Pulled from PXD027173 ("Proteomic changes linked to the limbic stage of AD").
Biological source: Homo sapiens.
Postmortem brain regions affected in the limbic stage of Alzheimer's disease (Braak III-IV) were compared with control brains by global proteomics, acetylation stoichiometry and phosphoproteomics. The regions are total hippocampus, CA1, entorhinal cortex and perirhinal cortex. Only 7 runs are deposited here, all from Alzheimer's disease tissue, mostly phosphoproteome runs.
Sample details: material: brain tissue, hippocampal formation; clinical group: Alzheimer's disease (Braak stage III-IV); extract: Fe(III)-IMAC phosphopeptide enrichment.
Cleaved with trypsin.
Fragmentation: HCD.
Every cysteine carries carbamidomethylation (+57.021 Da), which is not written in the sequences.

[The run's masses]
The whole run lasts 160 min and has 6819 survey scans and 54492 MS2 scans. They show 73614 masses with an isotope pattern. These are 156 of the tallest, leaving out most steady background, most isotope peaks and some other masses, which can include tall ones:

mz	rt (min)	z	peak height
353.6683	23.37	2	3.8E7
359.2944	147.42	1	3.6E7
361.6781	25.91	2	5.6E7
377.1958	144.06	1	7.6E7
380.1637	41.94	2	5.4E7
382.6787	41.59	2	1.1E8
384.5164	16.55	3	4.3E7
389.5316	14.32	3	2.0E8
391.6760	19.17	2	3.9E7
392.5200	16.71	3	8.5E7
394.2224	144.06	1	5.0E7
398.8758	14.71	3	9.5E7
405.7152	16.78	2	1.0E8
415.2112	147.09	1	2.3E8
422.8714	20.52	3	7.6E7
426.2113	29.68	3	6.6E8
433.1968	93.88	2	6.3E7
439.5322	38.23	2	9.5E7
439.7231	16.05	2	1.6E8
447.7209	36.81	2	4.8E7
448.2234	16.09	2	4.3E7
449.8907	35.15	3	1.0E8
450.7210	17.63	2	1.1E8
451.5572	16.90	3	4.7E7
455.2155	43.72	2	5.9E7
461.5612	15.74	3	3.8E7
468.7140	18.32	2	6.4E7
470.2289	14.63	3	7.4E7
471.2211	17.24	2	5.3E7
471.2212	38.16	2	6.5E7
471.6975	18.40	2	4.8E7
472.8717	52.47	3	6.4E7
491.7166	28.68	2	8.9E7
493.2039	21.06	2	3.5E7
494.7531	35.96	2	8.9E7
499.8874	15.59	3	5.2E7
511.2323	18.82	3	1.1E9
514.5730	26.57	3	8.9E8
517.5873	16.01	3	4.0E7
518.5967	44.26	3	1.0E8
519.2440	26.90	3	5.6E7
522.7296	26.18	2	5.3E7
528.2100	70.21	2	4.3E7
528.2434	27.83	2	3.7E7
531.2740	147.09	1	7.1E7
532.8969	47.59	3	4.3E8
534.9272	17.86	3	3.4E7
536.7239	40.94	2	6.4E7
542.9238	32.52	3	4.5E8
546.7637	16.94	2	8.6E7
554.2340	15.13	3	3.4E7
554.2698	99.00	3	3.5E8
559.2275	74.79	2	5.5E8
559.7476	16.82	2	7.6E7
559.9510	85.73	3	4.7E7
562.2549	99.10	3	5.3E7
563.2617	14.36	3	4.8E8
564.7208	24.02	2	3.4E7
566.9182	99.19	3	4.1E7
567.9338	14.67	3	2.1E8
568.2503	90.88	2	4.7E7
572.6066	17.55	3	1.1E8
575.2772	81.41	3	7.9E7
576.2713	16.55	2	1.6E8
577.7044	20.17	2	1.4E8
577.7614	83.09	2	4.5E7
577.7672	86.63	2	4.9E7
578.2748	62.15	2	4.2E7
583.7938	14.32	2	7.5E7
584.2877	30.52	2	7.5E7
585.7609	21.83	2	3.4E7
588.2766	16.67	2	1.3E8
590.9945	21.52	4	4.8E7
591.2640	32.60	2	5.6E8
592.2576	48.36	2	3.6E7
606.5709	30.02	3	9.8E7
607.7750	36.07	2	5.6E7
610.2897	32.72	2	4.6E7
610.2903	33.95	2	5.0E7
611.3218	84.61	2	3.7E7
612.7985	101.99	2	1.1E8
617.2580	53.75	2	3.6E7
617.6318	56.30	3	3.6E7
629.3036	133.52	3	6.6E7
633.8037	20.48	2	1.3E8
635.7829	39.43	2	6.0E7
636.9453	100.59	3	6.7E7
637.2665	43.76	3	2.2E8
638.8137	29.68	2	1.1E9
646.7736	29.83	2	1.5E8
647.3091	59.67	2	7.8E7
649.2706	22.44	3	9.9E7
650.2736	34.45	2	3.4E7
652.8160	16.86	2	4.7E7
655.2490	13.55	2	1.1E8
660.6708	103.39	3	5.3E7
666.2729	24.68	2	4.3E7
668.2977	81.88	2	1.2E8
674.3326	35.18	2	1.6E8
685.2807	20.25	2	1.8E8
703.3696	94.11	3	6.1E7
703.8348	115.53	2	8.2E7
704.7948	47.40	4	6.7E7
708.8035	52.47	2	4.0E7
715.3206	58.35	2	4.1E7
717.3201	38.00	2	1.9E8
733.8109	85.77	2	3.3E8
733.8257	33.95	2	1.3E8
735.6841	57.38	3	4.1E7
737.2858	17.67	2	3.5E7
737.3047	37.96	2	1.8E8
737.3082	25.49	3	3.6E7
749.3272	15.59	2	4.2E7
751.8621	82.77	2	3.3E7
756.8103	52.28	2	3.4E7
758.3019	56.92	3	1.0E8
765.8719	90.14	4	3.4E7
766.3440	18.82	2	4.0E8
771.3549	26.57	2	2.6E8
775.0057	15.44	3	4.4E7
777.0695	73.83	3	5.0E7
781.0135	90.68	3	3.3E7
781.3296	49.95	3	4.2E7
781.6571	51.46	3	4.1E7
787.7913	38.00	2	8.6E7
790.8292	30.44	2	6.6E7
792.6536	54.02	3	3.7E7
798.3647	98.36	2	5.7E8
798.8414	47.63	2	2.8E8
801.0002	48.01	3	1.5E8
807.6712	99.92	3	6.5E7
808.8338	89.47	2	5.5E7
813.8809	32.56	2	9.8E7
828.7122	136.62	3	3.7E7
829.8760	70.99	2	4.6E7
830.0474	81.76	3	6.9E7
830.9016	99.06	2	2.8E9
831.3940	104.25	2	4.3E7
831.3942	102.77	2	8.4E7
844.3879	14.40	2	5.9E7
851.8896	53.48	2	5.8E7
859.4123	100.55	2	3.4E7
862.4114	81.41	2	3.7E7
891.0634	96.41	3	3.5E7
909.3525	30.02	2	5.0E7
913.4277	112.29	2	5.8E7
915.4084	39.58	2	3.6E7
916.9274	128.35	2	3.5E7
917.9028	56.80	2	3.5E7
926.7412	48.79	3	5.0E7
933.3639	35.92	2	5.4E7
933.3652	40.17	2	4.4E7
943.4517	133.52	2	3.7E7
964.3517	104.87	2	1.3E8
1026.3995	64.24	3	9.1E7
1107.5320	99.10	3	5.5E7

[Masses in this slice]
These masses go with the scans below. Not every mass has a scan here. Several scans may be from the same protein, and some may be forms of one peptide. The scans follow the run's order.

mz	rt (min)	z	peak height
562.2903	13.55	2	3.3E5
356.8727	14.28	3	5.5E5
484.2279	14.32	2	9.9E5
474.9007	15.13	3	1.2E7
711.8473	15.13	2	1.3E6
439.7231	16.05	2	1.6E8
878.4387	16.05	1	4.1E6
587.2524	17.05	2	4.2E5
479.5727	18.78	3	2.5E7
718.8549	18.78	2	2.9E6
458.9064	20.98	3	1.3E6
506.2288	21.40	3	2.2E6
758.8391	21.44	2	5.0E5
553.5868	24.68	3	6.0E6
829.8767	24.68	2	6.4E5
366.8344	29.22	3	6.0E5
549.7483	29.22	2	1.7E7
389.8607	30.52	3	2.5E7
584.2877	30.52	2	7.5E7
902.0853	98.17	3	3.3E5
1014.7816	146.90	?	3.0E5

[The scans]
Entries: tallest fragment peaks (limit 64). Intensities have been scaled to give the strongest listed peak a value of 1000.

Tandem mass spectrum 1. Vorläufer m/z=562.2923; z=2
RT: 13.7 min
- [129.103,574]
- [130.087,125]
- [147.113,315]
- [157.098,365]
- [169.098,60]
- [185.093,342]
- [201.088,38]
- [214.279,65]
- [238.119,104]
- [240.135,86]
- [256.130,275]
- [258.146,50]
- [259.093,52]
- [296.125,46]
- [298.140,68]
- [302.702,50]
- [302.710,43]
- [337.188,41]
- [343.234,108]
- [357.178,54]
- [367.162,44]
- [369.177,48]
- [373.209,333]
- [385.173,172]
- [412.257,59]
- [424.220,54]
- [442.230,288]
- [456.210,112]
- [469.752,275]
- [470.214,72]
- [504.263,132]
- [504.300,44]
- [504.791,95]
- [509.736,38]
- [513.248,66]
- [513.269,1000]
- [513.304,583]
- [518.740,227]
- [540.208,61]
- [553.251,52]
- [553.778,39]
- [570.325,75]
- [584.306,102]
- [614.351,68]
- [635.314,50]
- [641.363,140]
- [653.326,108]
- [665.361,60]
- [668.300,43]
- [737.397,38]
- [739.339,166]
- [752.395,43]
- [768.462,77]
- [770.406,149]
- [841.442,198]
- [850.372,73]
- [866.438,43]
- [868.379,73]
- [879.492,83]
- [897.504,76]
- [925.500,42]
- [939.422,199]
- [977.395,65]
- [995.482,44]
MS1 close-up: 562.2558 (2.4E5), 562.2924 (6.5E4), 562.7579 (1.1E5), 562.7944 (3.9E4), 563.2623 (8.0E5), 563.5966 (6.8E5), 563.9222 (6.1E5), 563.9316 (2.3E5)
Candidates, best first: {"KEEVKS(ph)PVK": "firm, 99%"}
Protein: Neurofilament heavy polypeptide (NEFH, P12036)
Ions assigned:
- [129.103,574] = y1-H2O
- [130.087,125] = y1-NH3
- [147.113,315] = y1
- [157.098,365] = none
- [169.098,60] = none
- [185.093,342] = none
- [201.088,38] = none
- [214.279,65] = none
- [238.119,104] = none
- [240.135,86] = b2-H2O
- [256.130,275] = none
- [258.146,50] = b2
- [259.093,52] = none
- [296.125,46] = none
- [298.140,68] = none
- [302.702,50] = none
- [302.710,43] = none
- [337.188,41] = none
- [343.234,108] = y3
- [357.178,54] = none
- [367.162,44] = none
- [369.177,48] = b3-H2O
- [373.209,333] = none
- [385.173,172] = none
- [412.257,59] = y4-H3PO4
- [424.220,54] = none
- [442.230,288] = none
- [456.210,112] = none
- [469.752,275] = none
- [470.214,72] = none
- [504.263,132] = none
- [504.300,44] = none
- [504.791,95] = none
- [509.736,38] = none
- [513.248,66] = none
- [513.269,1000] = none
- [513.304,583] = p-H3PO4(2+)
- [518.740,227] = none
- [540.208,61] = none
- [553.251,52] = none
- [553.778,39] = p-NH3(2+)
- [570.325,75] = none
- [584.306,102] = none
- [614.351,68] = b5
- [635.314,50] = none
- [641.363,140] = none
- [653.326,108] = none
- [665.361,60] = none
- [668.300,43] = none
- [737.397,38] = y6
- [739.339,166] = none
- [752.395,43] = none
- [768.462,77] = y7-H3PO4
- [770.406,149] = none
- [841.442,198] = none
- [850.372,73] = none
- [866.438,43] = y7
- [868.379,73] = none
- [879.492,83] = b8-H3PO4
- [897.504,76] = y8-H3PO4
- [925.500,42] = none
- [939.422,199] = none
- [977.395,65] = none
- [995.482,44] = y8

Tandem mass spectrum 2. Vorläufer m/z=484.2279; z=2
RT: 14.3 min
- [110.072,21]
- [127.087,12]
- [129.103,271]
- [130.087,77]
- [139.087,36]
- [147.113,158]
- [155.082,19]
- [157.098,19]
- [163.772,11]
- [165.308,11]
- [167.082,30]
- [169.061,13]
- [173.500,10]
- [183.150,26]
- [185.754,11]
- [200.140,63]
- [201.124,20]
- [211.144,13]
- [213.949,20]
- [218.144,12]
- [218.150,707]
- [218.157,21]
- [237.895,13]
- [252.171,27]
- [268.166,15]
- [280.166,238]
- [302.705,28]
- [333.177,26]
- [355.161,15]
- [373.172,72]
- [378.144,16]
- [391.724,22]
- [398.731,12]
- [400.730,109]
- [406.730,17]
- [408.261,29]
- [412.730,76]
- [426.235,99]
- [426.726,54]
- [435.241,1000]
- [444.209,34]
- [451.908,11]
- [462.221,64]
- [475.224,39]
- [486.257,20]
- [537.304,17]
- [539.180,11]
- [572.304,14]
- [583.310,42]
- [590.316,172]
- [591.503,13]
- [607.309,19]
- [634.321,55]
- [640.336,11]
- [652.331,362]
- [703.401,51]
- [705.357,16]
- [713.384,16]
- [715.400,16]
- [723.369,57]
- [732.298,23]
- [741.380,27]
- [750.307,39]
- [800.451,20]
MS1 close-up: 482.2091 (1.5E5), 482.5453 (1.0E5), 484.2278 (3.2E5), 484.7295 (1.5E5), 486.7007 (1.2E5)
Candidates, best first: {"S(ph)PLKEDAK": "firm, 99%"}
Protein: Neurofilament heavy polypeptide (NEFH, P12036)
Ions assigned:
- [110.072,21] = none
- [127.087,12] = none
- [129.103,271] = y1-H2O
- [130.087,77] = y1-NH3
- [139.087,36] = none
- [147.113,158] = y1
- [155.082,19] = none
- [157.098,19] = none
- [163.772,11] = none
- [165.308,11] = none
- [167.082,30] = b2-H3PO4
- [169.061,13] = none
- [173.500,10] = none
- [183.150,26] = int PL-CO
- [185.754,11] = none
- [200.140,63] = y2-H2O
- [201.124,20] = y2-NH3
- [211.144,13] = int PL
- [213.949,20] = none
- [218.144,12] = none
- [218.150,707] = y2
- [218.157,21] = none
- [237.895,13] = none
- [252.171,27] = none
- [268.166,15] = none
- [280.166,238] = b3-H3PO4
- [302.705,28] = none
- [333.177,26] = y3
- [355.161,15] = int KED-H2O
- [373.172,72] = int KED
- [378.144,16] = b3
- [391.724,22] = y7-H2O(2+)
- [398.731,12] = none
- [400.730,109] = y7(2+)
- [406.730,17] = none
- [408.261,29] = b4-H3PO4
- [412.730,76] = none
- [426.235,99] = none
- [426.726,54] = none
- [435.241,1000] = p-H3PO4(2+)
- [444.209,34] = y4-H2O
- [451.908,11] = none
- [462.221,64] = y4
- [475.224,39] = p-H2O(2+)
- [486.257,20] = int LKED
- [537.304,17] = b5-H3PO4
- [539.180,11] = none
- [572.304,14] = y5-H2O
- [583.310,42] = int PLKED
- [590.316,172] = y5
- [591.503,13] = none
- [607.309,19] = none
- [634.321,55] = none
- [640.336,11] = none
- [652.331,362] = b6-H3PO4
- [703.401,51] = y6
- [705.357,16] = none
- [713.384,16] = none
- [715.400,16] = none
- [723.369,57] = b7-H3PO4
- [732.298,23] = b6-H2O
- [741.380,27] = none
- [750.307,39] = b6
- [800.451,20] = y7

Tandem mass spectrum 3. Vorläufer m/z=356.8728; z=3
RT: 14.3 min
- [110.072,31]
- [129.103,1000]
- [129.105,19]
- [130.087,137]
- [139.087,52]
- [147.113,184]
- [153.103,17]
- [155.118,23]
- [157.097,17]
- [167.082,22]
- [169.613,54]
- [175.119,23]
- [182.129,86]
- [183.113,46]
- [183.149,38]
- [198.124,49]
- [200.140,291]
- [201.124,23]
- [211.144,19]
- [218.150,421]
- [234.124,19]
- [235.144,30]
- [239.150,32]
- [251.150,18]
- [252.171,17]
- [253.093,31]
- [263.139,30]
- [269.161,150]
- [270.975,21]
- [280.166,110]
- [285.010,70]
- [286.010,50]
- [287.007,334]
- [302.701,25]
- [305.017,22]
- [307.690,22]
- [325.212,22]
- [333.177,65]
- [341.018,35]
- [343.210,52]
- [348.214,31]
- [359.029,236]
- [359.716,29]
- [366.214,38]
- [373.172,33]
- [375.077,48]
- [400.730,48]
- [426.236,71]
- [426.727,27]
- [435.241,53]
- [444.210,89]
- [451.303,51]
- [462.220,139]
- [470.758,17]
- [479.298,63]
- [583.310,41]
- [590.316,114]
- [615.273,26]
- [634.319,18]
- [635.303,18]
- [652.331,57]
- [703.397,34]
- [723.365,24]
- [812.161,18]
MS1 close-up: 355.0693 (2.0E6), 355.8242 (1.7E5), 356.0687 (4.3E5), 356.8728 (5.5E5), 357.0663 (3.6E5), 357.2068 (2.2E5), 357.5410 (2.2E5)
Compared with scan 2, the neutral mass is about 101.16 Da heavier. Shared peaks include that scan's y1, y2, y3, y4, y5, y6 and y7(2+). Shifted by that mass: scan 2's b3 to 479.30 (b5 here).
Candidates, best first: {"AKS(-h2o)PLKEDAK": "good, 90%"}
Protein: Neurofilament heavy polypeptide (NEFH, P12036)
Ions assigned:
- [110.072,31] = none
- [129.103,1000] = y1-H2O
- [129.105,19] = none
- [130.087,137] = y1-NH3
- [139.087,52] = int S(-h2o)P-CO
- [147.113,184] = y1
- [153.103,17] = none
- [155.118,23] = none
- [157.097,17] = none
- [167.082,22] = int S(-h2o)P
- [169.613,54] = none
- [175.119,23] = none
- [182.129,86] = b2-H2O
- [183.113,46] = b2-NH3
- [183.149,38] = int PL-CO
- [198.124,49] = int KS(-h2o)
- [200.140,291] = b2
- [201.124,23] = y2-NH3
- [211.144,19] = int PL
- [218.150,421] = y2
- [234.124,19] = none
- [235.144,30] = none
- [239.150,32] = none
- [251.150,18] = b3-H2O
- [252.171,17] = none
- [253.093,31] = none
- [263.139,30] = none
- [269.161,150] = b3
- [270.975,21] = none
- [280.166,110] = int S(-h2o)PL
- [285.010,70] = none
- [286.010,50] = none
- [287.007,334] = none
- [302.701,25] = none
- [305.017,22] = none
- [307.690,22] = none
- [325.212,22] = none
- [333.177,65] = y3
- [341.018,35] = none
- [343.210,52] = none
- [348.214,31] = none
- [359.029,236] = none
- [359.716,29] = b7-H2O(2+)
- [366.214,38] = b4
- [373.172,33] = int KED
- [375.077,48] = none
- [400.730,48] = y7(2+)
- [426.236,71] = b8(2+)
- [426.727,27] = y8-NH3(2+)
- [435.241,53] = y8(2+)
- [444.210,89] = y4-H2O
- [451.303,51] = a5
- [462.220,139] = y4
- [470.758,17] = none
- [479.298,63] = b5
- [583.310,41] = int PLKED
- [590.316,114] = y5
- [615.273,26] = none
- [634.319,18] = none
- [635.303,18] = none
- [652.331,57] = none
- [703.397,34] = y6
- [723.365,24] = none
- [812.161,18] = none

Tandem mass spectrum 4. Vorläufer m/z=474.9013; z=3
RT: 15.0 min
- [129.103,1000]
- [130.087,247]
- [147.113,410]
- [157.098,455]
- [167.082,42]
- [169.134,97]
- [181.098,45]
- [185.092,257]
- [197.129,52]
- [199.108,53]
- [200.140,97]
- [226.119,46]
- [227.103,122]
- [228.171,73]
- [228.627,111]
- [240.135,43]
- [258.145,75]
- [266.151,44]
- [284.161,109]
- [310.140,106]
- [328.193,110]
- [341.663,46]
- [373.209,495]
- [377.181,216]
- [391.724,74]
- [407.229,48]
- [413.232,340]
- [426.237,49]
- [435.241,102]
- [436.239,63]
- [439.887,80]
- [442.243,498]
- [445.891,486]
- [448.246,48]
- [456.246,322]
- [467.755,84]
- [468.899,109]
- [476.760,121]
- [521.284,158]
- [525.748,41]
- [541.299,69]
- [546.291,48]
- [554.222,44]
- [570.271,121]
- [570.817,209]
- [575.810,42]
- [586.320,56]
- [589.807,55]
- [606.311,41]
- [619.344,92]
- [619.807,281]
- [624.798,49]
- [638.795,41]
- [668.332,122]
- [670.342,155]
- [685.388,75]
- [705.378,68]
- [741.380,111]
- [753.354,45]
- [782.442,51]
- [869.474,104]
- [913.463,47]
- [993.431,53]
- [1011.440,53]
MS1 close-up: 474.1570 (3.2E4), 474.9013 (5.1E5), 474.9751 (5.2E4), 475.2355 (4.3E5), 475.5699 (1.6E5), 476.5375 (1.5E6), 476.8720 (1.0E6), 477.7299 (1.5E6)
Candidates, best first: {"SPVKEEAKT(ph)PEK": "firm, 99%"}
Protein: Neurofilament heavy polypeptide (NEFH, P12036)
Ions assigned:
- [129.103,1000] = y1-H2O
- [130.087,247] = y1-NH3
- [147.113,410] = y1
- [157.098,455] = a2
- [167.082,42] = b2-H2O
- [169.134,97] = int PV-CO
- [181.098,45] = none
- [185.092,257] = b2
- [197.129,52] = int PV
- [199.108,53] = int PE-CO
- [200.140,97] = int AK
- [226.119,46] = none
- [227.103,122] = int PE
- [228.171,73] = int VK
- [228.627,111] = y4-H3PO4(2+)
- [240.135,43] = none
- [258.145,75] = y2-H2O
- [266.151,44] = b3-H2O
- [284.161,109] = b3
- [310.140,106] = none
- [328.193,110] = y6-H3PO4(2+)
- [341.663,46] = y5(2+)
- [373.209,495] = y3
- [377.181,216] = y6(2+)
- [391.724,74] = none
- [407.229,48] = none
- [413.232,340] = none
- [426.237,49] = b8-H2O(2+)
- [435.241,102] = b8(2+)
- [436.239,63] = none
- [439.887,80] = none
- [442.243,498] = p-H3PO4(3+)
- [445.891,486] = y11(3+)
- [448.246,48] = none
- [456.246,322] = y4-H3PO4
- [467.755,84] = none
- [468.899,109] = p-H2O(3+)
- [476.760,121] = b9-H3PO4(2+)
- [521.284,158] = y9-H3PO4(2+)
- [525.748,41] = b9(2+)
- [541.299,69] = b5
- [546.291,48] = none
- [554.222,44] = y4
- [570.271,121] = y9(2+)
- [570.817,209] = y10-H3PO4(2+)
- [575.810,42] = none
- [586.320,56] = none
- [589.807,55] = b11-H3PO4(2+)
- [606.311,41] = none
- [619.344,92] = y11-H3PO4(2+)
- [619.807,281] = y10(2+)
- [624.798,49] = none
- [638.795,41] = b11(2+)
- [668.332,122] = y11(2+)
- [670.342,155] = b6
- [685.388,75] = none
- [705.378,68] = none
- [741.380,111] = b7
- [753.354,45] = y6
- [782.442,51] = none
- [869.474,104] = b8
- [913.463,47] = y8-H3PO4
- [993.431,53] = y8-H2O
- [1011.440,53] = y8

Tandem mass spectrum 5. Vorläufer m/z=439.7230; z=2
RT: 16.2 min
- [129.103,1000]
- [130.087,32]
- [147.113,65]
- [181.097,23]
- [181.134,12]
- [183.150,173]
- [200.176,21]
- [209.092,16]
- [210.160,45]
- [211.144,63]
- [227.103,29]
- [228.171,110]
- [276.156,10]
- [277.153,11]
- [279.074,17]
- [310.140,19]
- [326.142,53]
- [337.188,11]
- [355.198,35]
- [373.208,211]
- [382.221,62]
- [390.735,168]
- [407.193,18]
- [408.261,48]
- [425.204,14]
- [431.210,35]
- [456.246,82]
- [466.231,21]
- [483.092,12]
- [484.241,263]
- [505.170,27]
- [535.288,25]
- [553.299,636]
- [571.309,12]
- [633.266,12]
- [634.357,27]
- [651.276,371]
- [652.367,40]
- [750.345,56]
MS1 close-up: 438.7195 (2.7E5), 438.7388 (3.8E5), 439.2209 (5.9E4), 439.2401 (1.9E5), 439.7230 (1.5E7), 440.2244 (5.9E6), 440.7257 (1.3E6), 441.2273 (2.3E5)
Candidates, best first: {"KVPT(ph)PEK": "firm, 99%"}
Protein: Neurofilament heavy polypeptide (NEFH, P12036) (or a close relative)
Ions assigned:
- [129.103,1000] = y1-H2O
- [130.087,32] = y1-NH3
- [147.113,65] = y1
- [181.097,23] = none
- [181.134,12] = none
- [183.150,173] = none
- [200.176,21] = a2
- [209.092,16] = int PE-H2O
- [210.160,45] = b2-H2O
- [211.144,63] = b2-NH3
- [227.103,29] = int PE
- [228.171,110] = b2
- [276.156,10] = y2
- [277.153,11] = y5-H3PO4(2+)
- [279.074,17] = int PT(ph)
- [310.140,19] = none
- [326.142,53] = y5(2+)
- [337.188,11] = none
- [355.198,35] = y3-H2O
- [373.208,211] = y3
- [382.221,62] = none
- [390.735,168] = p-H3PO4(2+)
- [407.193,18] = none
- [408.261,48] = b4-H3PO4
- [425.204,14] = none
- [431.210,35] = p-NH3(2+)
- [456.246,82] = y4-H3PO4
- [466.231,21] = none
- [483.092,12] = none
- [484.241,263] = none
- [505.170,27] = int PT(ph)PE
- [535.288,25] = none
- [553.299,636] = y5-H3PO4
- [571.309,12] = none
- [633.266,12] = y5-H2O
- [634.357,27] = b6-H3PO4
- [651.276,371] = y5
- [652.367,40] = y6-H3PO4
- [750.345,56] = y6

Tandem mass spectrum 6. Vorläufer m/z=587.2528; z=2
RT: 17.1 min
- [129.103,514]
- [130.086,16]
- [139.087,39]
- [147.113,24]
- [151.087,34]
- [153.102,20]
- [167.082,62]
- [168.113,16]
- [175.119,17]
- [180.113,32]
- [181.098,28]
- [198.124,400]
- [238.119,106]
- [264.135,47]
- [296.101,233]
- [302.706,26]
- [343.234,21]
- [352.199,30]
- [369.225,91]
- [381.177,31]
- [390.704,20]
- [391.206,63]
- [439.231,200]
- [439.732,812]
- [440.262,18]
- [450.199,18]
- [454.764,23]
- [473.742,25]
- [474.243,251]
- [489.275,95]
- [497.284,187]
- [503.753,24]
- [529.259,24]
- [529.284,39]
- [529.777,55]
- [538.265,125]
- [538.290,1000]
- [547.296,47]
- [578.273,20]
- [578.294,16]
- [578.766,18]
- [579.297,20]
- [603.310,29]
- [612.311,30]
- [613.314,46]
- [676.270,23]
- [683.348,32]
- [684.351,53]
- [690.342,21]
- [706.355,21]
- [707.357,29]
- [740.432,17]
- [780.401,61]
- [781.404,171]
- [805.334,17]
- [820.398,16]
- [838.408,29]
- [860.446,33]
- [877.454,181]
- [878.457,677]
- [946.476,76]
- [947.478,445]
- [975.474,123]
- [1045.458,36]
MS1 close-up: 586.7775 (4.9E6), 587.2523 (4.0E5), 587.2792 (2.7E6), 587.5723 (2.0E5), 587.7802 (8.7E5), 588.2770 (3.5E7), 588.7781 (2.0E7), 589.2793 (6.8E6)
Candidates, best first: {"S(ph)PAEAKS(ph)PVK": "good, 90%"}
Protein: Neurofilament heavy polypeptide (NEFH, P12036)
Ions assigned:
- [129.103,514] = y1-H2O
- [130.086,16] = y1-NH3
- [139.087,39] = none
- [147.113,24] = y1
- [151.087,34] = none
- [153.102,20] = none
- [167.082,62] = b2-H3PO4
- [168.113,16] = none
- [175.119,17] = none
- [180.113,32] = none
- [181.098,28] = none
- [198.124,400] = none
- [238.119,106] = b3-H3PO4
- [264.135,47] = none
- [296.101,233] = none
- [302.706,26] = none
- [343.234,21] = y3
- [352.199,30] = none
- [369.225,91] = none
- [381.177,31] = none
- [390.704,20] = none
- [391.206,63] = none
- [439.231,200] = none
- [439.732,812] = none
- [440.262,18] = none
- [450.199,18] = none
- [454.764,23] = y9-H3PO4(2+)
- [473.742,25] = none
- [474.243,251] = none
- [489.275,95] = none
- [497.284,187] = none
- [503.753,24] = y9(2+)
- [529.259,24] = none
- [529.284,39] = none
- [529.777,55] = none
- [538.265,125] = p-H3PO4(2+)
- [538.290,1000] = none
- [547.296,47] = none
- [578.273,20] = none
- [578.294,16] = none
- [578.766,18] = none
- [579.297,20] = none
- [603.310,29] = none
- [612.311,30] = none
- [613.314,46] = none
- [676.270,23] = none
- [683.348,32] = none
- [684.351,53] = none
- [690.342,21] = none
- [706.355,21] = none
- [707.357,29] = none
- [740.432,17] = y7-H3PO4
- [780.401,61] = none
- [781.404,171] = none
- [805.334,17] = none
- [820.398,16] = y7-H2O
- [838.408,29] = y7
- [860.446,33] = none
- [877.454,181] = none
- [878.457,677] = none
- [946.476,76] = none
- [947.478,445] = none
- [975.474,123] = none
- [1045.458,36] = none

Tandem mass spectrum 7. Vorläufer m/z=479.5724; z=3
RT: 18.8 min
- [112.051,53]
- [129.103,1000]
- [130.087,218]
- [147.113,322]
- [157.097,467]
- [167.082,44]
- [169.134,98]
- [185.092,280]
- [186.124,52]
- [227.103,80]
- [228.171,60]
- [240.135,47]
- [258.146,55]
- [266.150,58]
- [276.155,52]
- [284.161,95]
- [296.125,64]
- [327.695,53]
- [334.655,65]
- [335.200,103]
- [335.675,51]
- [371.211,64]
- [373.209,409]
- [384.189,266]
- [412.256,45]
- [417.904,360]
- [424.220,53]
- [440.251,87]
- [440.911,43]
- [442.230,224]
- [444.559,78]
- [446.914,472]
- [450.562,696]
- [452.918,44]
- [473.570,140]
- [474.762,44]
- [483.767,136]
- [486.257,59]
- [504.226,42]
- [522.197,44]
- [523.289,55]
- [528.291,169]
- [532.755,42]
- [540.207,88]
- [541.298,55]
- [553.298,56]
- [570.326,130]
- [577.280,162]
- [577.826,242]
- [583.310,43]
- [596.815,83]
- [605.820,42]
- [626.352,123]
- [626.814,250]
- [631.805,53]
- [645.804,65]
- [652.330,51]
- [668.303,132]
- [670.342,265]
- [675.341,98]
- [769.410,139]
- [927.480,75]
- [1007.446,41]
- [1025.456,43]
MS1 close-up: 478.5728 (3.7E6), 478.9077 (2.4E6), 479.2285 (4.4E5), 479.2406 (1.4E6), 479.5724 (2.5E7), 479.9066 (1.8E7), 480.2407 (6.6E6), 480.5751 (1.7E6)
Candidates, best first: {"SPVKEEVKS(ph)PEK": "firm, 99%"}
Protein: Neurofilament heavy polypeptide (NEFH, P12036)
Ions assigned:
- [112.051,53] = none
- [129.103,1000] = y1-H2O
- [130.087,218] = y1-NH3
- [147.113,322] = y1
- [157.097,467] = a2
- [167.082,44] = b2-H2O
- [169.134,98] = none
- [185.092,280] = b2
- [186.124,52] = none
- [227.103,80] = int PE
- [228.171,60] = int VK
- [240.135,47] = none
- [258.146,55] = y2-H2O
- [266.150,58] = b3-H2O
- [276.155,52] = y2
- [284.161,95] = b3
- [296.125,64] = none
- [327.695,53] = none
- [334.655,65] = y5(2+)
- [335.200,103] = y6-H3PO4(2+)
- [335.675,51] = b6(2+)
- [371.211,64] = none
- [373.209,409] = y3
- [384.189,266] = y6(2+)
- [412.256,45] = b4
- [417.904,360] = none
- [424.220,53] = none
- [440.251,87] = b8-H2O(2+)
- [440.911,43] = none
- [442.230,224] = y4-H3PO4
- [444.559,78] = none
- [446.914,472] = p-H3PO4(3+)
- [450.562,696] = y11(3+)
- [452.918,44] = none
- [473.570,140] = p-H2O(3+)
- [474.762,44] = none
- [483.767,136] = b9-H3PO4(2+)
- [486.257,59] = int VKEE
- [504.226,42] = y8-H2O(2+)
- [522.197,44] = y4-H2O
- [523.289,55] = b5-H2O
- [528.291,169] = y9-H3PO4(2+)
- [532.755,42] = b9(2+)
- [540.207,88] = y4
- [541.298,55] = b5
- [553.298,56] = none
- [570.326,130] = y5-H3PO4
- [577.280,162] = y9(2+)
- [577.826,242] = y10-H3PO4(2+)
- [583.310,43] = int PVKEE
- [596.815,83] = b11-H3PO4(2+)
- [605.820,42] = none
- [626.352,123] = y11-H3PO4(2+)
- [626.814,250] = y10(2+)
- [631.805,53] = none
- [645.804,65] = b11(2+)
- [652.330,51] = b6-H2O
- [668.303,132] = y5
- [670.342,265] = b6
- [675.341,98] = y11(2+)
- [769.410,139] = b7
- [927.480,75] = y8-H3PO4
- [1007.446,41] = y8-H2O
- [1025.456,43] = y8

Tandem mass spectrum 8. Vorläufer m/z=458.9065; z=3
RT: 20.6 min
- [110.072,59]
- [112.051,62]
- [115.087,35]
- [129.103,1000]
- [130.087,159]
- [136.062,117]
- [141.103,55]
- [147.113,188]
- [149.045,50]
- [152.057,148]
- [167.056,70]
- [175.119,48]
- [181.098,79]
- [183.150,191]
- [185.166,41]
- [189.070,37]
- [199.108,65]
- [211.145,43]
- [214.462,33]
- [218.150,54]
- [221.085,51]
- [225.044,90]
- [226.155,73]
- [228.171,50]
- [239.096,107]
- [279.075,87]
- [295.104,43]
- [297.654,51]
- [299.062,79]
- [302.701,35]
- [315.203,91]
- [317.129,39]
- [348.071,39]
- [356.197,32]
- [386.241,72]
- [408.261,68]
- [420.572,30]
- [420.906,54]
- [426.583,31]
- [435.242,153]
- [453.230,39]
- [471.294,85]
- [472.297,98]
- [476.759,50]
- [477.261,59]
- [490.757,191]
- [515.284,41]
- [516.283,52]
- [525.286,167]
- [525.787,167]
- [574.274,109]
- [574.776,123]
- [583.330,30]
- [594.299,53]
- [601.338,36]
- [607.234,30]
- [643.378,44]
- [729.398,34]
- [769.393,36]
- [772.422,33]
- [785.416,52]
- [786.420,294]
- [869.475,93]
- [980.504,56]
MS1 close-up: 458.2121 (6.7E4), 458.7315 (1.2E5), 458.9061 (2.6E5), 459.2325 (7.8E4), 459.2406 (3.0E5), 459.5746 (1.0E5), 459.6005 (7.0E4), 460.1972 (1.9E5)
Against scan 5, the neutral mass is about 496.27 Da heavier. Shared peaks include that scan's b2 and y1. Moved by the same mass, divided by the ion's charge: scan 5's y2 to 772.42 (y7 here), y3 to 869.48 (y8 here), y5(2+) to 574.27 (y10(2+) here).
Candidates, best first: {"KVPT(ph)PEKEAPAK": "firm, 99%"}
Protein: Neurofilament heavy polypeptide (NEFH, P12036)
Ions assigned:
- [110.072,59] = none
- [112.051,62] = none
- [115.087,35] = none
- [129.103,1000] = y1-H2O
- [130.087,159] = y1-NH3
- [136.062,117] = none
- [141.103,55] = none
- [147.113,188] = y1
- [149.045,50] = none
- [152.057,148] = none
- [167.056,70] = none
- [175.119,48] = none
- [181.098,79] = none
- [183.150,191] = none
- [185.166,41] = none
- [189.070,37] = none
- [199.108,65] = none
- [211.145,43] = b2-NH3
- [214.462,33] = none
- [218.150,54] = y2
- [221.085,51] = none
- [225.044,90] = none
- [226.155,73] = none
- [228.171,50] = b2
- [239.096,107] = none
- [279.075,87] = none
- [295.104,43] = none
- [297.654,51] = none
- [299.062,79] = none
- [302.701,35] = none
- [315.203,91] = y3
- [317.129,39] = none
- [348.071,39] = none
- [356.197,32] = none
- [386.241,72] = y4
- [408.261,68] = b4-H3PO4
- [420.572,30] = none
- [420.906,54] = none
- [426.583,31] = none
- [435.242,153] = y8(2+)
- [453.230,39] = p-NH3(3+)
- [471.294,85] = none
- [472.297,98] = none
- [476.759,50] = y9-H3PO4(2+)
- [477.261,59] = y9-H3PO4(2+) 13C
- [490.757,191] = none
- [515.284,41] = y5
- [516.283,52] = none
- [525.286,167] = y10-H3PO4(2+)
- [525.787,167] = y10-H3PO4(2+) 13C
- [574.274,109] = y10(2+)
- [574.776,123] = y10(2+) 13C
- [583.330,30] = none
- [594.299,53] = none
- [601.338,36] = none
- [607.234,30] = none
- [643.378,44] = y6
- [729.398,34] = none
- [769.393,36] = none
- [772.422,33] = y7
- [785.416,52] = none
- [786.420,294] = none
- [869.475,93] = y8
- [980.504,56] = none

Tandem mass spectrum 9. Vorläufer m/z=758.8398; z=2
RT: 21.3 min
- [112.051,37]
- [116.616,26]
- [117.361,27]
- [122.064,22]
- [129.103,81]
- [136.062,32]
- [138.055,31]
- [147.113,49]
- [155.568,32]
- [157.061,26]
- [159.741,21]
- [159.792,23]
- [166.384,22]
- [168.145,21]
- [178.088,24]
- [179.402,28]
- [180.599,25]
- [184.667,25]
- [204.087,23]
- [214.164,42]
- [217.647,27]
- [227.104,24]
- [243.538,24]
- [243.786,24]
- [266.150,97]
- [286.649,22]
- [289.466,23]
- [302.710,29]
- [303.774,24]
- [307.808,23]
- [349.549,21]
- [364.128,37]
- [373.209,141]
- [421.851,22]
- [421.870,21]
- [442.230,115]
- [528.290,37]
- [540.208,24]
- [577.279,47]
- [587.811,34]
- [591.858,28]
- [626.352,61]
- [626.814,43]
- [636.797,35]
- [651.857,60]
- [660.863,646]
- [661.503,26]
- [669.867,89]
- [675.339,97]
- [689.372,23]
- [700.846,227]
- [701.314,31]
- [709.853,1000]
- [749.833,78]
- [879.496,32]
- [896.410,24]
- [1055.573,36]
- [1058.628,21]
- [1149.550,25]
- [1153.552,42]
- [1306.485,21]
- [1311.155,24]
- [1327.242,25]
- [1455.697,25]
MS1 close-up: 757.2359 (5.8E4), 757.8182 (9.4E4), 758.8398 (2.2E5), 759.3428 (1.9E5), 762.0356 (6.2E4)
Compared with scan 7, the neutral mass is about 79.97 Da heavier. The peaks in common include that scan's y1, y3, y4, y9(2+), y10(2+) and y11(2+). Moved by the same mass: scan 7's b3 to 364.13.
Candidates, best first: {"S(ph)PVKEEVKS(ph)PEK": "firm, 99%"}
Protein: Neurofilament heavy polypeptide (NEFH, P12036)
Ions assigned:
- [112.051,37] = none
- [116.616,26] = none
- [117.361,27] = none
- [122.064,22] = none
- [129.103,81] = y1-H2O
- [136.062,32] = none
- [138.055,31] = none
- [147.113,49] = y1
- [155.568,32] = none
- [157.061,26] = none
- [159.741,21] = none
- [159.792,23] = none
- [166.384,22] = none
- [168.145,21] = none
- [178.088,24] = none
- [179.402,28] = none
- [180.599,25] = none
- [184.667,25] = none
- [204.087,23] = none
- [214.164,42] = none
- [217.647,27] = none
- [227.104,24] = int PE
- [243.538,24] = none
- [243.786,24] = none
- [266.150,97] = b3-H3PO4
- [286.649,22] = none
- [289.466,23] = none
- [302.710,29] = none
- [303.774,24] = none
- [307.808,23] = none
- [349.549,21] = none
- [364.128,37] = b3
- [373.209,141] = y3
- [421.851,22] = none
- [421.870,21] = none
- [442.230,115] = y4-H3PO4
- [528.290,37] = y9-H3PO4(2+)
- [540.208,24] = y4
- [577.279,47] = y9(2+)
- [587.811,34] = none
- [591.858,28] = none
- [626.352,61] = y11-H3PO4(2+)
- [626.814,43] = y10(2+)
- [636.797,35] = b11-H3PO4(2+)
- [651.857,60] = none
- [660.863,646] = none
- [661.503,26] = none
- [669.867,89] = none
- [675.339,97] = y11(2+)
- [689.372,23] = none
- [700.846,227] = none
- [701.314,31] = none
- [709.853,1000] = p-H3PO4(2+)
- [749.833,78] = p-H2O(2+)
- [879.496,32] = b8-H3PO4
- [896.410,24] = y7
- [1055.573,36] = y9-H3PO4
- [1058.628,21] = none
- [1149.550,25] = none
- [1153.552,42] = y9
- [1306.485,21] = none
- [1311.155,24] = none
- [1327.242,25] = none
- [1455.697,25] = none

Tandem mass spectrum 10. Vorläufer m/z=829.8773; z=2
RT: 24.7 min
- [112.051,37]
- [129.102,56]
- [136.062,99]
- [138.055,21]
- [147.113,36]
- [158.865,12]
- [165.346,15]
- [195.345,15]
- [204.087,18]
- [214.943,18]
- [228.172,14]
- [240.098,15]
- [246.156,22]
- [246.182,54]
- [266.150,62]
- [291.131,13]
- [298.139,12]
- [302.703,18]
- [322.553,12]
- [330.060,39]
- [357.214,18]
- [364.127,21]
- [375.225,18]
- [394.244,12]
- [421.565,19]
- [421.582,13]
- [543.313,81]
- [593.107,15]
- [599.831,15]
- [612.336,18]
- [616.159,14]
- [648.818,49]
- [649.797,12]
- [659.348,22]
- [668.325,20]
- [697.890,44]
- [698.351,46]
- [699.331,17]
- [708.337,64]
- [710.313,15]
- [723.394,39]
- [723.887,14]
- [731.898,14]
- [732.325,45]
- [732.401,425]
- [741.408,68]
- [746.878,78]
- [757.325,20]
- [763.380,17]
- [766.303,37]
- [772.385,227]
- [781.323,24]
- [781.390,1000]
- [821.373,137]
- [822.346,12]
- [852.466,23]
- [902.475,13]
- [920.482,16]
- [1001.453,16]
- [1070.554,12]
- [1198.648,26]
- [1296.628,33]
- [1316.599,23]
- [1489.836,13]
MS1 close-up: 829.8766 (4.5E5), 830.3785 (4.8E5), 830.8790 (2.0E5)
Candidates, best first: {"S(ph)PVKEEAKS(ph)PAEVK": "good, 90%"}
Protein: Neurofilament heavy polypeptide (NEFH, P12036)
Ions assigned:
- [112.051,37] = none
- [129.102,56] = y1-H2O
- [136.062,99] = none
- [138.055,21] = none
- [147.113,36] = y1
- [158.865,12] = none
- [165.346,15] = none
- [195.345,15] = none
- [204.087,18] = none
- [214.943,18] = none
- [228.172,14] = y2-H2O
- [240.098,15] = none
- [246.156,22] = none
- [246.182,54] = y2
- [266.150,62] = b3-H3PO4
- [291.131,13] = none
- [298.139,12] = none
- [302.703,18] = none
- [322.553,12] = none
- [330.060,39] = none
- [357.214,18] = y3-H2O
- [364.127,21] = b3
- [375.225,18] = y3
- [394.244,12] = b4-H3PO4
- [421.565,19] = none
- [421.582,13] = none
- [543.313,81] = y5
- [593.107,15] = none
- [599.831,15] = none
- [612.336,18] = y6-H3PO4
- [616.159,14] = none
- [648.818,49] = none
- [649.797,12] = none
- [659.348,22] = none
- [668.325,20] = none
- [697.890,44] = none
- [698.351,46] = none
- [699.331,17] = none
- [708.337,64] = none
- [710.313,15] = y6
- [723.394,39] = none
- [723.887,14] = none
- [731.898,14] = none
- [732.325,45] = none
- [732.401,425] = none
- [741.408,68] = none
- [746.878,78] = none
- [757.325,20] = none
- [763.380,17] = none
- [766.303,37] = none
- [772.385,227] = none
- [781.323,24] = none
- [781.390,1000] = none
- [821.373,137] = none
- [822.346,12] = none
- [852.466,23] = none
- [902.475,13] = none
- [920.482,16] = none
- [1001.453,16] = none
- [1070.554,12] = none
- [1198.648,26] = none
- [1296.628,33] = none
- [1316.599,23] = none
- [1489.836,13] = none

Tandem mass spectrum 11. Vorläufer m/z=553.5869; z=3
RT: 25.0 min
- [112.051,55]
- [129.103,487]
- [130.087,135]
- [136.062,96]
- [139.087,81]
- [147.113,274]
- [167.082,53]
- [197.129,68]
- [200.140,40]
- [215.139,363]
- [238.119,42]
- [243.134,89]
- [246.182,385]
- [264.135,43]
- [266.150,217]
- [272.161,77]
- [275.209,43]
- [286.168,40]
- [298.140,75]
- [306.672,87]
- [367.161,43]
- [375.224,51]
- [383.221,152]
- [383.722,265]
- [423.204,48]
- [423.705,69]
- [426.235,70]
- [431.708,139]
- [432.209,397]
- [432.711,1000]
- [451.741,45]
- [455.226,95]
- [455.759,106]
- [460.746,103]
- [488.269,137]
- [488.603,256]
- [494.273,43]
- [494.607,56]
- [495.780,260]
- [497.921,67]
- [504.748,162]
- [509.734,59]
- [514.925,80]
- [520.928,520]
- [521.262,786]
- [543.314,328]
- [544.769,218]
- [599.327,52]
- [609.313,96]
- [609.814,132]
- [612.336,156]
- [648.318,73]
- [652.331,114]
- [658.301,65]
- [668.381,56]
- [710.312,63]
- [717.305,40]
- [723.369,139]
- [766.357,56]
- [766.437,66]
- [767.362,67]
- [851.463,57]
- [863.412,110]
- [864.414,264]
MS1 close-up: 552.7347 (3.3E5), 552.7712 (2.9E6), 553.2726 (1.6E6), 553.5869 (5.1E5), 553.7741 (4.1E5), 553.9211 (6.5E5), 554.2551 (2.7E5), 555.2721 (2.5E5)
Same neutral mass as scan 10, in a different charge state and at about the same time. The peaks in common include scan 10's y1, y2, y3, y5 and y6.
Candidates, best first: {"S(ph)PVKEEAKS(ph)PAEVK": "firm, 99%"}
Protein: Neurofilament heavy polypeptide (NEFH, P12036)
Ions assigned:
- [112.051,55] = none
- [129.103,487] = y1-H2O
- [130.087,135] = y1-NH3
- [136.062,96] = none
- [139.087,81] = none
- [147.113,274] = y1
- [167.082,53] = b2-H3PO4
- [197.129,68] = none
- [200.140,40] = none
- [215.139,363] = none
- [238.119,42] = none
- [243.134,89] = none
- [246.182,385] = y2
- [264.135,43] = none
- [266.150,217] = b3-H3PO4
- [272.161,77] = y5(2+)
- [275.209,43] = none
- [286.168,40] = none
- [298.140,75] = int PAE
- [306.672,87] = y6-H3PO4(2+)
- [367.161,43] = none
- [375.224,51] = y3
- [383.221,152] = none
- [383.722,265] = none
- [423.204,48] = none
- [423.705,69] = none
- [426.235,70] = b8-H3PO4(2+)
- [431.708,139] = none
- [432.209,397] = none
- [432.711,1000] = none
- [451.741,45] = none
- [455.226,95] = y8(2+)
- [455.759,106] = none
- [460.746,103] = none
- [488.269,137] = none
- [488.603,256] = none
- [494.273,43] = none
- [494.607,56] = none
- [495.780,260] = none
- [497.921,67] = y13(3+)
- [504.748,162] = none
- [509.734,59] = b9-H3PO4(2+)
- [514.925,80] = none
- [520.928,520] = p-H3PO4(3+)
- [521.262,786] = p-H3PO4(3+) 13C
- [543.314,328] = y5
- [544.769,218] = none
- [599.327,52] = y11-H3PO4(2+)
- [609.313,96] = none
- [609.814,132] = none
- [612.336,156] = y6-H3PO4
- [648.318,73] = y11(2+)
- [652.331,114] = b6-H3PO4
- [658.301,65] = b12-H3PO4(2+)
- [668.381,56] = none
- [710.312,63] = y6
- [717.305,40] = none
- [723.369,139] = b7-H3PO4
- [766.357,56] = none
- [766.437,66] = none
- [767.362,67] = none
- [851.463,57] = b8-H3PO4
- [863.412,110] = none
- [864.414,264] = none

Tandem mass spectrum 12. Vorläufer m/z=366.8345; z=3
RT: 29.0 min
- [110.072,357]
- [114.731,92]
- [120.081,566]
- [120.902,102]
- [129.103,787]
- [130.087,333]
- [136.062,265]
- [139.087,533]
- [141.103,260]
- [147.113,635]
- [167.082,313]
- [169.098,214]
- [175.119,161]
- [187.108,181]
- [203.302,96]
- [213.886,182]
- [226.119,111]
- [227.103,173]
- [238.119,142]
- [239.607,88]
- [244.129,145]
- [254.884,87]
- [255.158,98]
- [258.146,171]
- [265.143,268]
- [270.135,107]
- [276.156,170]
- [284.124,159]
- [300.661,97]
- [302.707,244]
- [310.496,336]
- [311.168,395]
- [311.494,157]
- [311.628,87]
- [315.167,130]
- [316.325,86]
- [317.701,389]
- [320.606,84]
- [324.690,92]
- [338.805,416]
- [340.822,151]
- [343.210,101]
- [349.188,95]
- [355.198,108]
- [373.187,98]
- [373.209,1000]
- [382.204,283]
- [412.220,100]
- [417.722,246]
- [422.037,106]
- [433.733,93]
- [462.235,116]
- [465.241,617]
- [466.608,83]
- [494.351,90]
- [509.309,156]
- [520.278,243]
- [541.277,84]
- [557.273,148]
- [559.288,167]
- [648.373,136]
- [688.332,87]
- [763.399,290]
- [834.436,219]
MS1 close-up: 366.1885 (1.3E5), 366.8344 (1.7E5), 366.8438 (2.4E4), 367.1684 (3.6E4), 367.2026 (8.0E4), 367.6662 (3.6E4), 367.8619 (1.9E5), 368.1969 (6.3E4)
Candidates, best first: {"S(ph)PADKFPEK": "firm, 99%"}
Protein: Neurofilament heavy polypeptide (NEFH, P12036)
Ions assigned:
- [110.072,357] = none
- [114.731,92] = none
- [120.081,566] = imm F
- [120.902,102] = none
- [129.103,787] = y1-H2O
- [130.087,333] = y1-NH3
- [136.062,265] = none
- [139.087,533] = none
- [141.103,260] = none
- [147.113,635] = y1
- [167.082,313] = b2-H3PO4
- [169.098,214] = none
- [175.119,161] = none
- [187.108,181] = y3(2+)
- [203.302,96] = none
- [213.886,182] = none
- [226.119,111] = none
- [227.103,173] = none
- [238.119,142] = b3-H3PO4
- [239.607,88] = none
- [244.129,145] = none
- [254.884,87] = none
- [255.158,98] = none
- [258.146,171] = y2-H2O
- [265.143,268] = none
- [270.135,107] = none
- [276.156,170] = y2
- [284.124,159] = int PAD
- [300.661,97] = none
- [302.707,244] = none
- [310.496,336] = none
- [311.168,395] = y8(3+)
- [311.494,157] = none
- [311.628,87] = none
- [315.167,130] = int ADK
- [316.325,86] = none
- [317.701,389] = none
- [320.606,84] = none
- [324.690,92] = y5(2+)
- [338.805,416] = none
- [340.822,151] = none
- [343.210,101] = none
- [349.188,95] = none
- [355.198,108] = y3-H2O
- [373.187,98] = none
- [373.209,1000] = y3
- [382.204,283] = y6(2+)
- [412.220,100] = int PADK
- [417.722,246] = y7(2+)
- [422.037,106] = none
- [433.733,93] = none
- [462.235,116] = int ADKF
- [465.241,617] = none
- [466.608,83] = none
- [494.351,90] = none
- [509.309,156] = none
- [520.278,243] = y4
- [541.277,84] = none
- [557.273,148] = none
- [559.288,167] = int PADKF
- [648.373,136] = y5
- [688.332,87] = none
- [763.399,290] = y6
- [834.436,219] = y7

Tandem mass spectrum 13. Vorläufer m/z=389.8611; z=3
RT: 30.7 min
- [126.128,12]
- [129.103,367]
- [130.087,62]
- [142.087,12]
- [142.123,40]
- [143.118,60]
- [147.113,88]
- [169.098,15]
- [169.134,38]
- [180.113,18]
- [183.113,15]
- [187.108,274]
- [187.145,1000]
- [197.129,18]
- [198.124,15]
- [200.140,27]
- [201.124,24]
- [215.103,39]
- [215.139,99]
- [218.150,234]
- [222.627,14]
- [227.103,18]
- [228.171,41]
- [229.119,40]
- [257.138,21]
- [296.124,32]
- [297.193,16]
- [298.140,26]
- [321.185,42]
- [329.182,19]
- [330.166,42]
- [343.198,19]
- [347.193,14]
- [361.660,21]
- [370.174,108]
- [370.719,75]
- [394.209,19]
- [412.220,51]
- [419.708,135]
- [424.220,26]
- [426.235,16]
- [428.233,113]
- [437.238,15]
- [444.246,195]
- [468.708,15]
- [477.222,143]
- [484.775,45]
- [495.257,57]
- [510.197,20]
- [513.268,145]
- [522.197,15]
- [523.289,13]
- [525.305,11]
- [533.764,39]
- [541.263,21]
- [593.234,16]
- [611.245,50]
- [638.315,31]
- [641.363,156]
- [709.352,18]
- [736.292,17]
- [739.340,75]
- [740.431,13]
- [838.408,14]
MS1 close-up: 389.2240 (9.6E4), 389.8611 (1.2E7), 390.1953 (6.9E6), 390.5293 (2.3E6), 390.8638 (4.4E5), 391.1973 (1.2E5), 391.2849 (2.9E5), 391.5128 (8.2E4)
Candidates, best first: {"TLDVKS(ph)PEAK": "firm, 99%"}
Protein: Neurofilament heavy polypeptide (NEFH, P12036)
Ions assigned:
- [126.128,12] = none
- [129.103,367] = y1-H2O
- [130.087,62] = y1-NH3
- [142.087,12] = none
- [142.123,40] = none
- [143.118,60] = none
- [147.113,88] = y1
- [169.098,15] = none
- [169.134,38] = none
- [180.113,18] = none
- [183.113,15] = none
- [187.108,274] = int DV-CO
- [187.145,1000] = a2
- [197.129,18] = b2-H2O
- [198.124,15] = none
- [200.140,27] = y2-H2O
- [201.124,24] = y2-NH3
- [215.103,39] = int DV
- [215.139,99] = b2
- [218.150,234] = y2
- [222.627,14] = y4(2+)
- [227.103,18] = int PE
- [228.171,41] = int VK
- [229.119,40] = int LD
- [257.138,21] = y5-H3PO4(2+)
- [296.124,32] = none
- [297.193,16] = none
- [298.140,26] = int PEA
- [321.185,42] = y6-H3PO4(2+)
- [329.182,19] = y3-H2O
- [330.166,42] = b3
- [343.198,19] = int DVK
- [347.193,14] = y3
- [361.660,21] = y6-NH3(2+)
- [370.174,108] = y6(2+)
- [370.719,75] = y7-H3PO4(2+)
- [394.209,19] = none
- [412.220,51] = none
- [419.708,135] = y7(2+)
- [424.220,26] = none
- [426.235,16] = y4-H2O
- [428.233,113] = y8-H3PO4(2+)
- [437.238,15] = none
- [444.246,195] = y4
- [468.708,15] = y8-NH3(2+)
- [477.222,143] = y8(2+)
- [484.775,45] = y9-H3PO4(2+)
- [495.257,57] = none
- [510.197,20] = int DVKS(ph)
- [513.268,145] = y5-H3PO4
- [522.197,15] = int KS(ph)PE
- [523.289,13] = none
- [525.305,11] = none
- [533.764,39] = y9(2+)
- [541.263,21] = none
- [593.234,16] = y5-H2O
- [611.245,50] = y5
- [638.315,31] = none
- [641.363,156] = y6-H3PO4
- [709.352,18] = none
- [736.292,17] = none
- [739.340,75] = y6
- [740.431,13] = y7-H3PO4
- [838.408,14] = y7

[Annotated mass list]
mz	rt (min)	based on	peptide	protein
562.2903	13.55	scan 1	KEEVKS(ph)PVK	NEFH
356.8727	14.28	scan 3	AKS(-h2o)PLKEDAK	NEFH
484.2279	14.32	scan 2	S(ph)PLKEDAK	NEFH
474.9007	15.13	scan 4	SPVKEEAKT(ph)PEK	NEFH
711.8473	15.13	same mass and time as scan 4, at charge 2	SPVKEEAKT(ph)PEK	NEFH
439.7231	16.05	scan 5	KVPT(ph)PEK	NEFH (or a close relative)
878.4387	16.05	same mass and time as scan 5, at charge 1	KVPT(ph)PEK	NEFH (or a close relative)
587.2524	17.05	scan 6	S(ph)PAEAKS(ph)PVK	NEFH
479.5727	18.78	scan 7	SPVKEEVKS(ph)PEK	NEFH
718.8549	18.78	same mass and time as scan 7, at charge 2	SPVKEEVKS(ph)PEK	NEFH
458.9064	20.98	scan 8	KVPT(ph)PEKEAPAK	NEFH
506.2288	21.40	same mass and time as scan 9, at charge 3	S(ph)PVKEEVKS(ph)PEK	NEFH
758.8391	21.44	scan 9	S(ph)PVKEEVKS(ph)PEK	NEFH
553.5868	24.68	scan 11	S(ph)PVKEEAKS(ph)PAEVK	NEFH
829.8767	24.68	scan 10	S(ph)PVKEEAKS(ph)PAEVK	NEFH
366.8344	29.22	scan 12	S(ph)PADKFPEK	NEFH
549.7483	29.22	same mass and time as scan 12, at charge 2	S(ph)PADKFPEK	NEFH
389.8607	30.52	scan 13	TLDVKS(ph)PEAK	NEFH
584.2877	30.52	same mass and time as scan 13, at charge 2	TLDVKS(ph)PEAK	NEFH
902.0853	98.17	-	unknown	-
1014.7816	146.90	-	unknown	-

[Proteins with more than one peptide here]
- Scans 1, 2, 3, 4, 5, 6, 7, 8, 9, 10, 11, 12 and 13: 11 peptides of Neurofilament heavy polypeptide (NEFH, P12036). These scans cover residues 614-633, 724-735, 758-767, 776-784, 787-808, 817-825 and 902-913 of its 1020 residues. 1 of the peptides could also come from a close relative.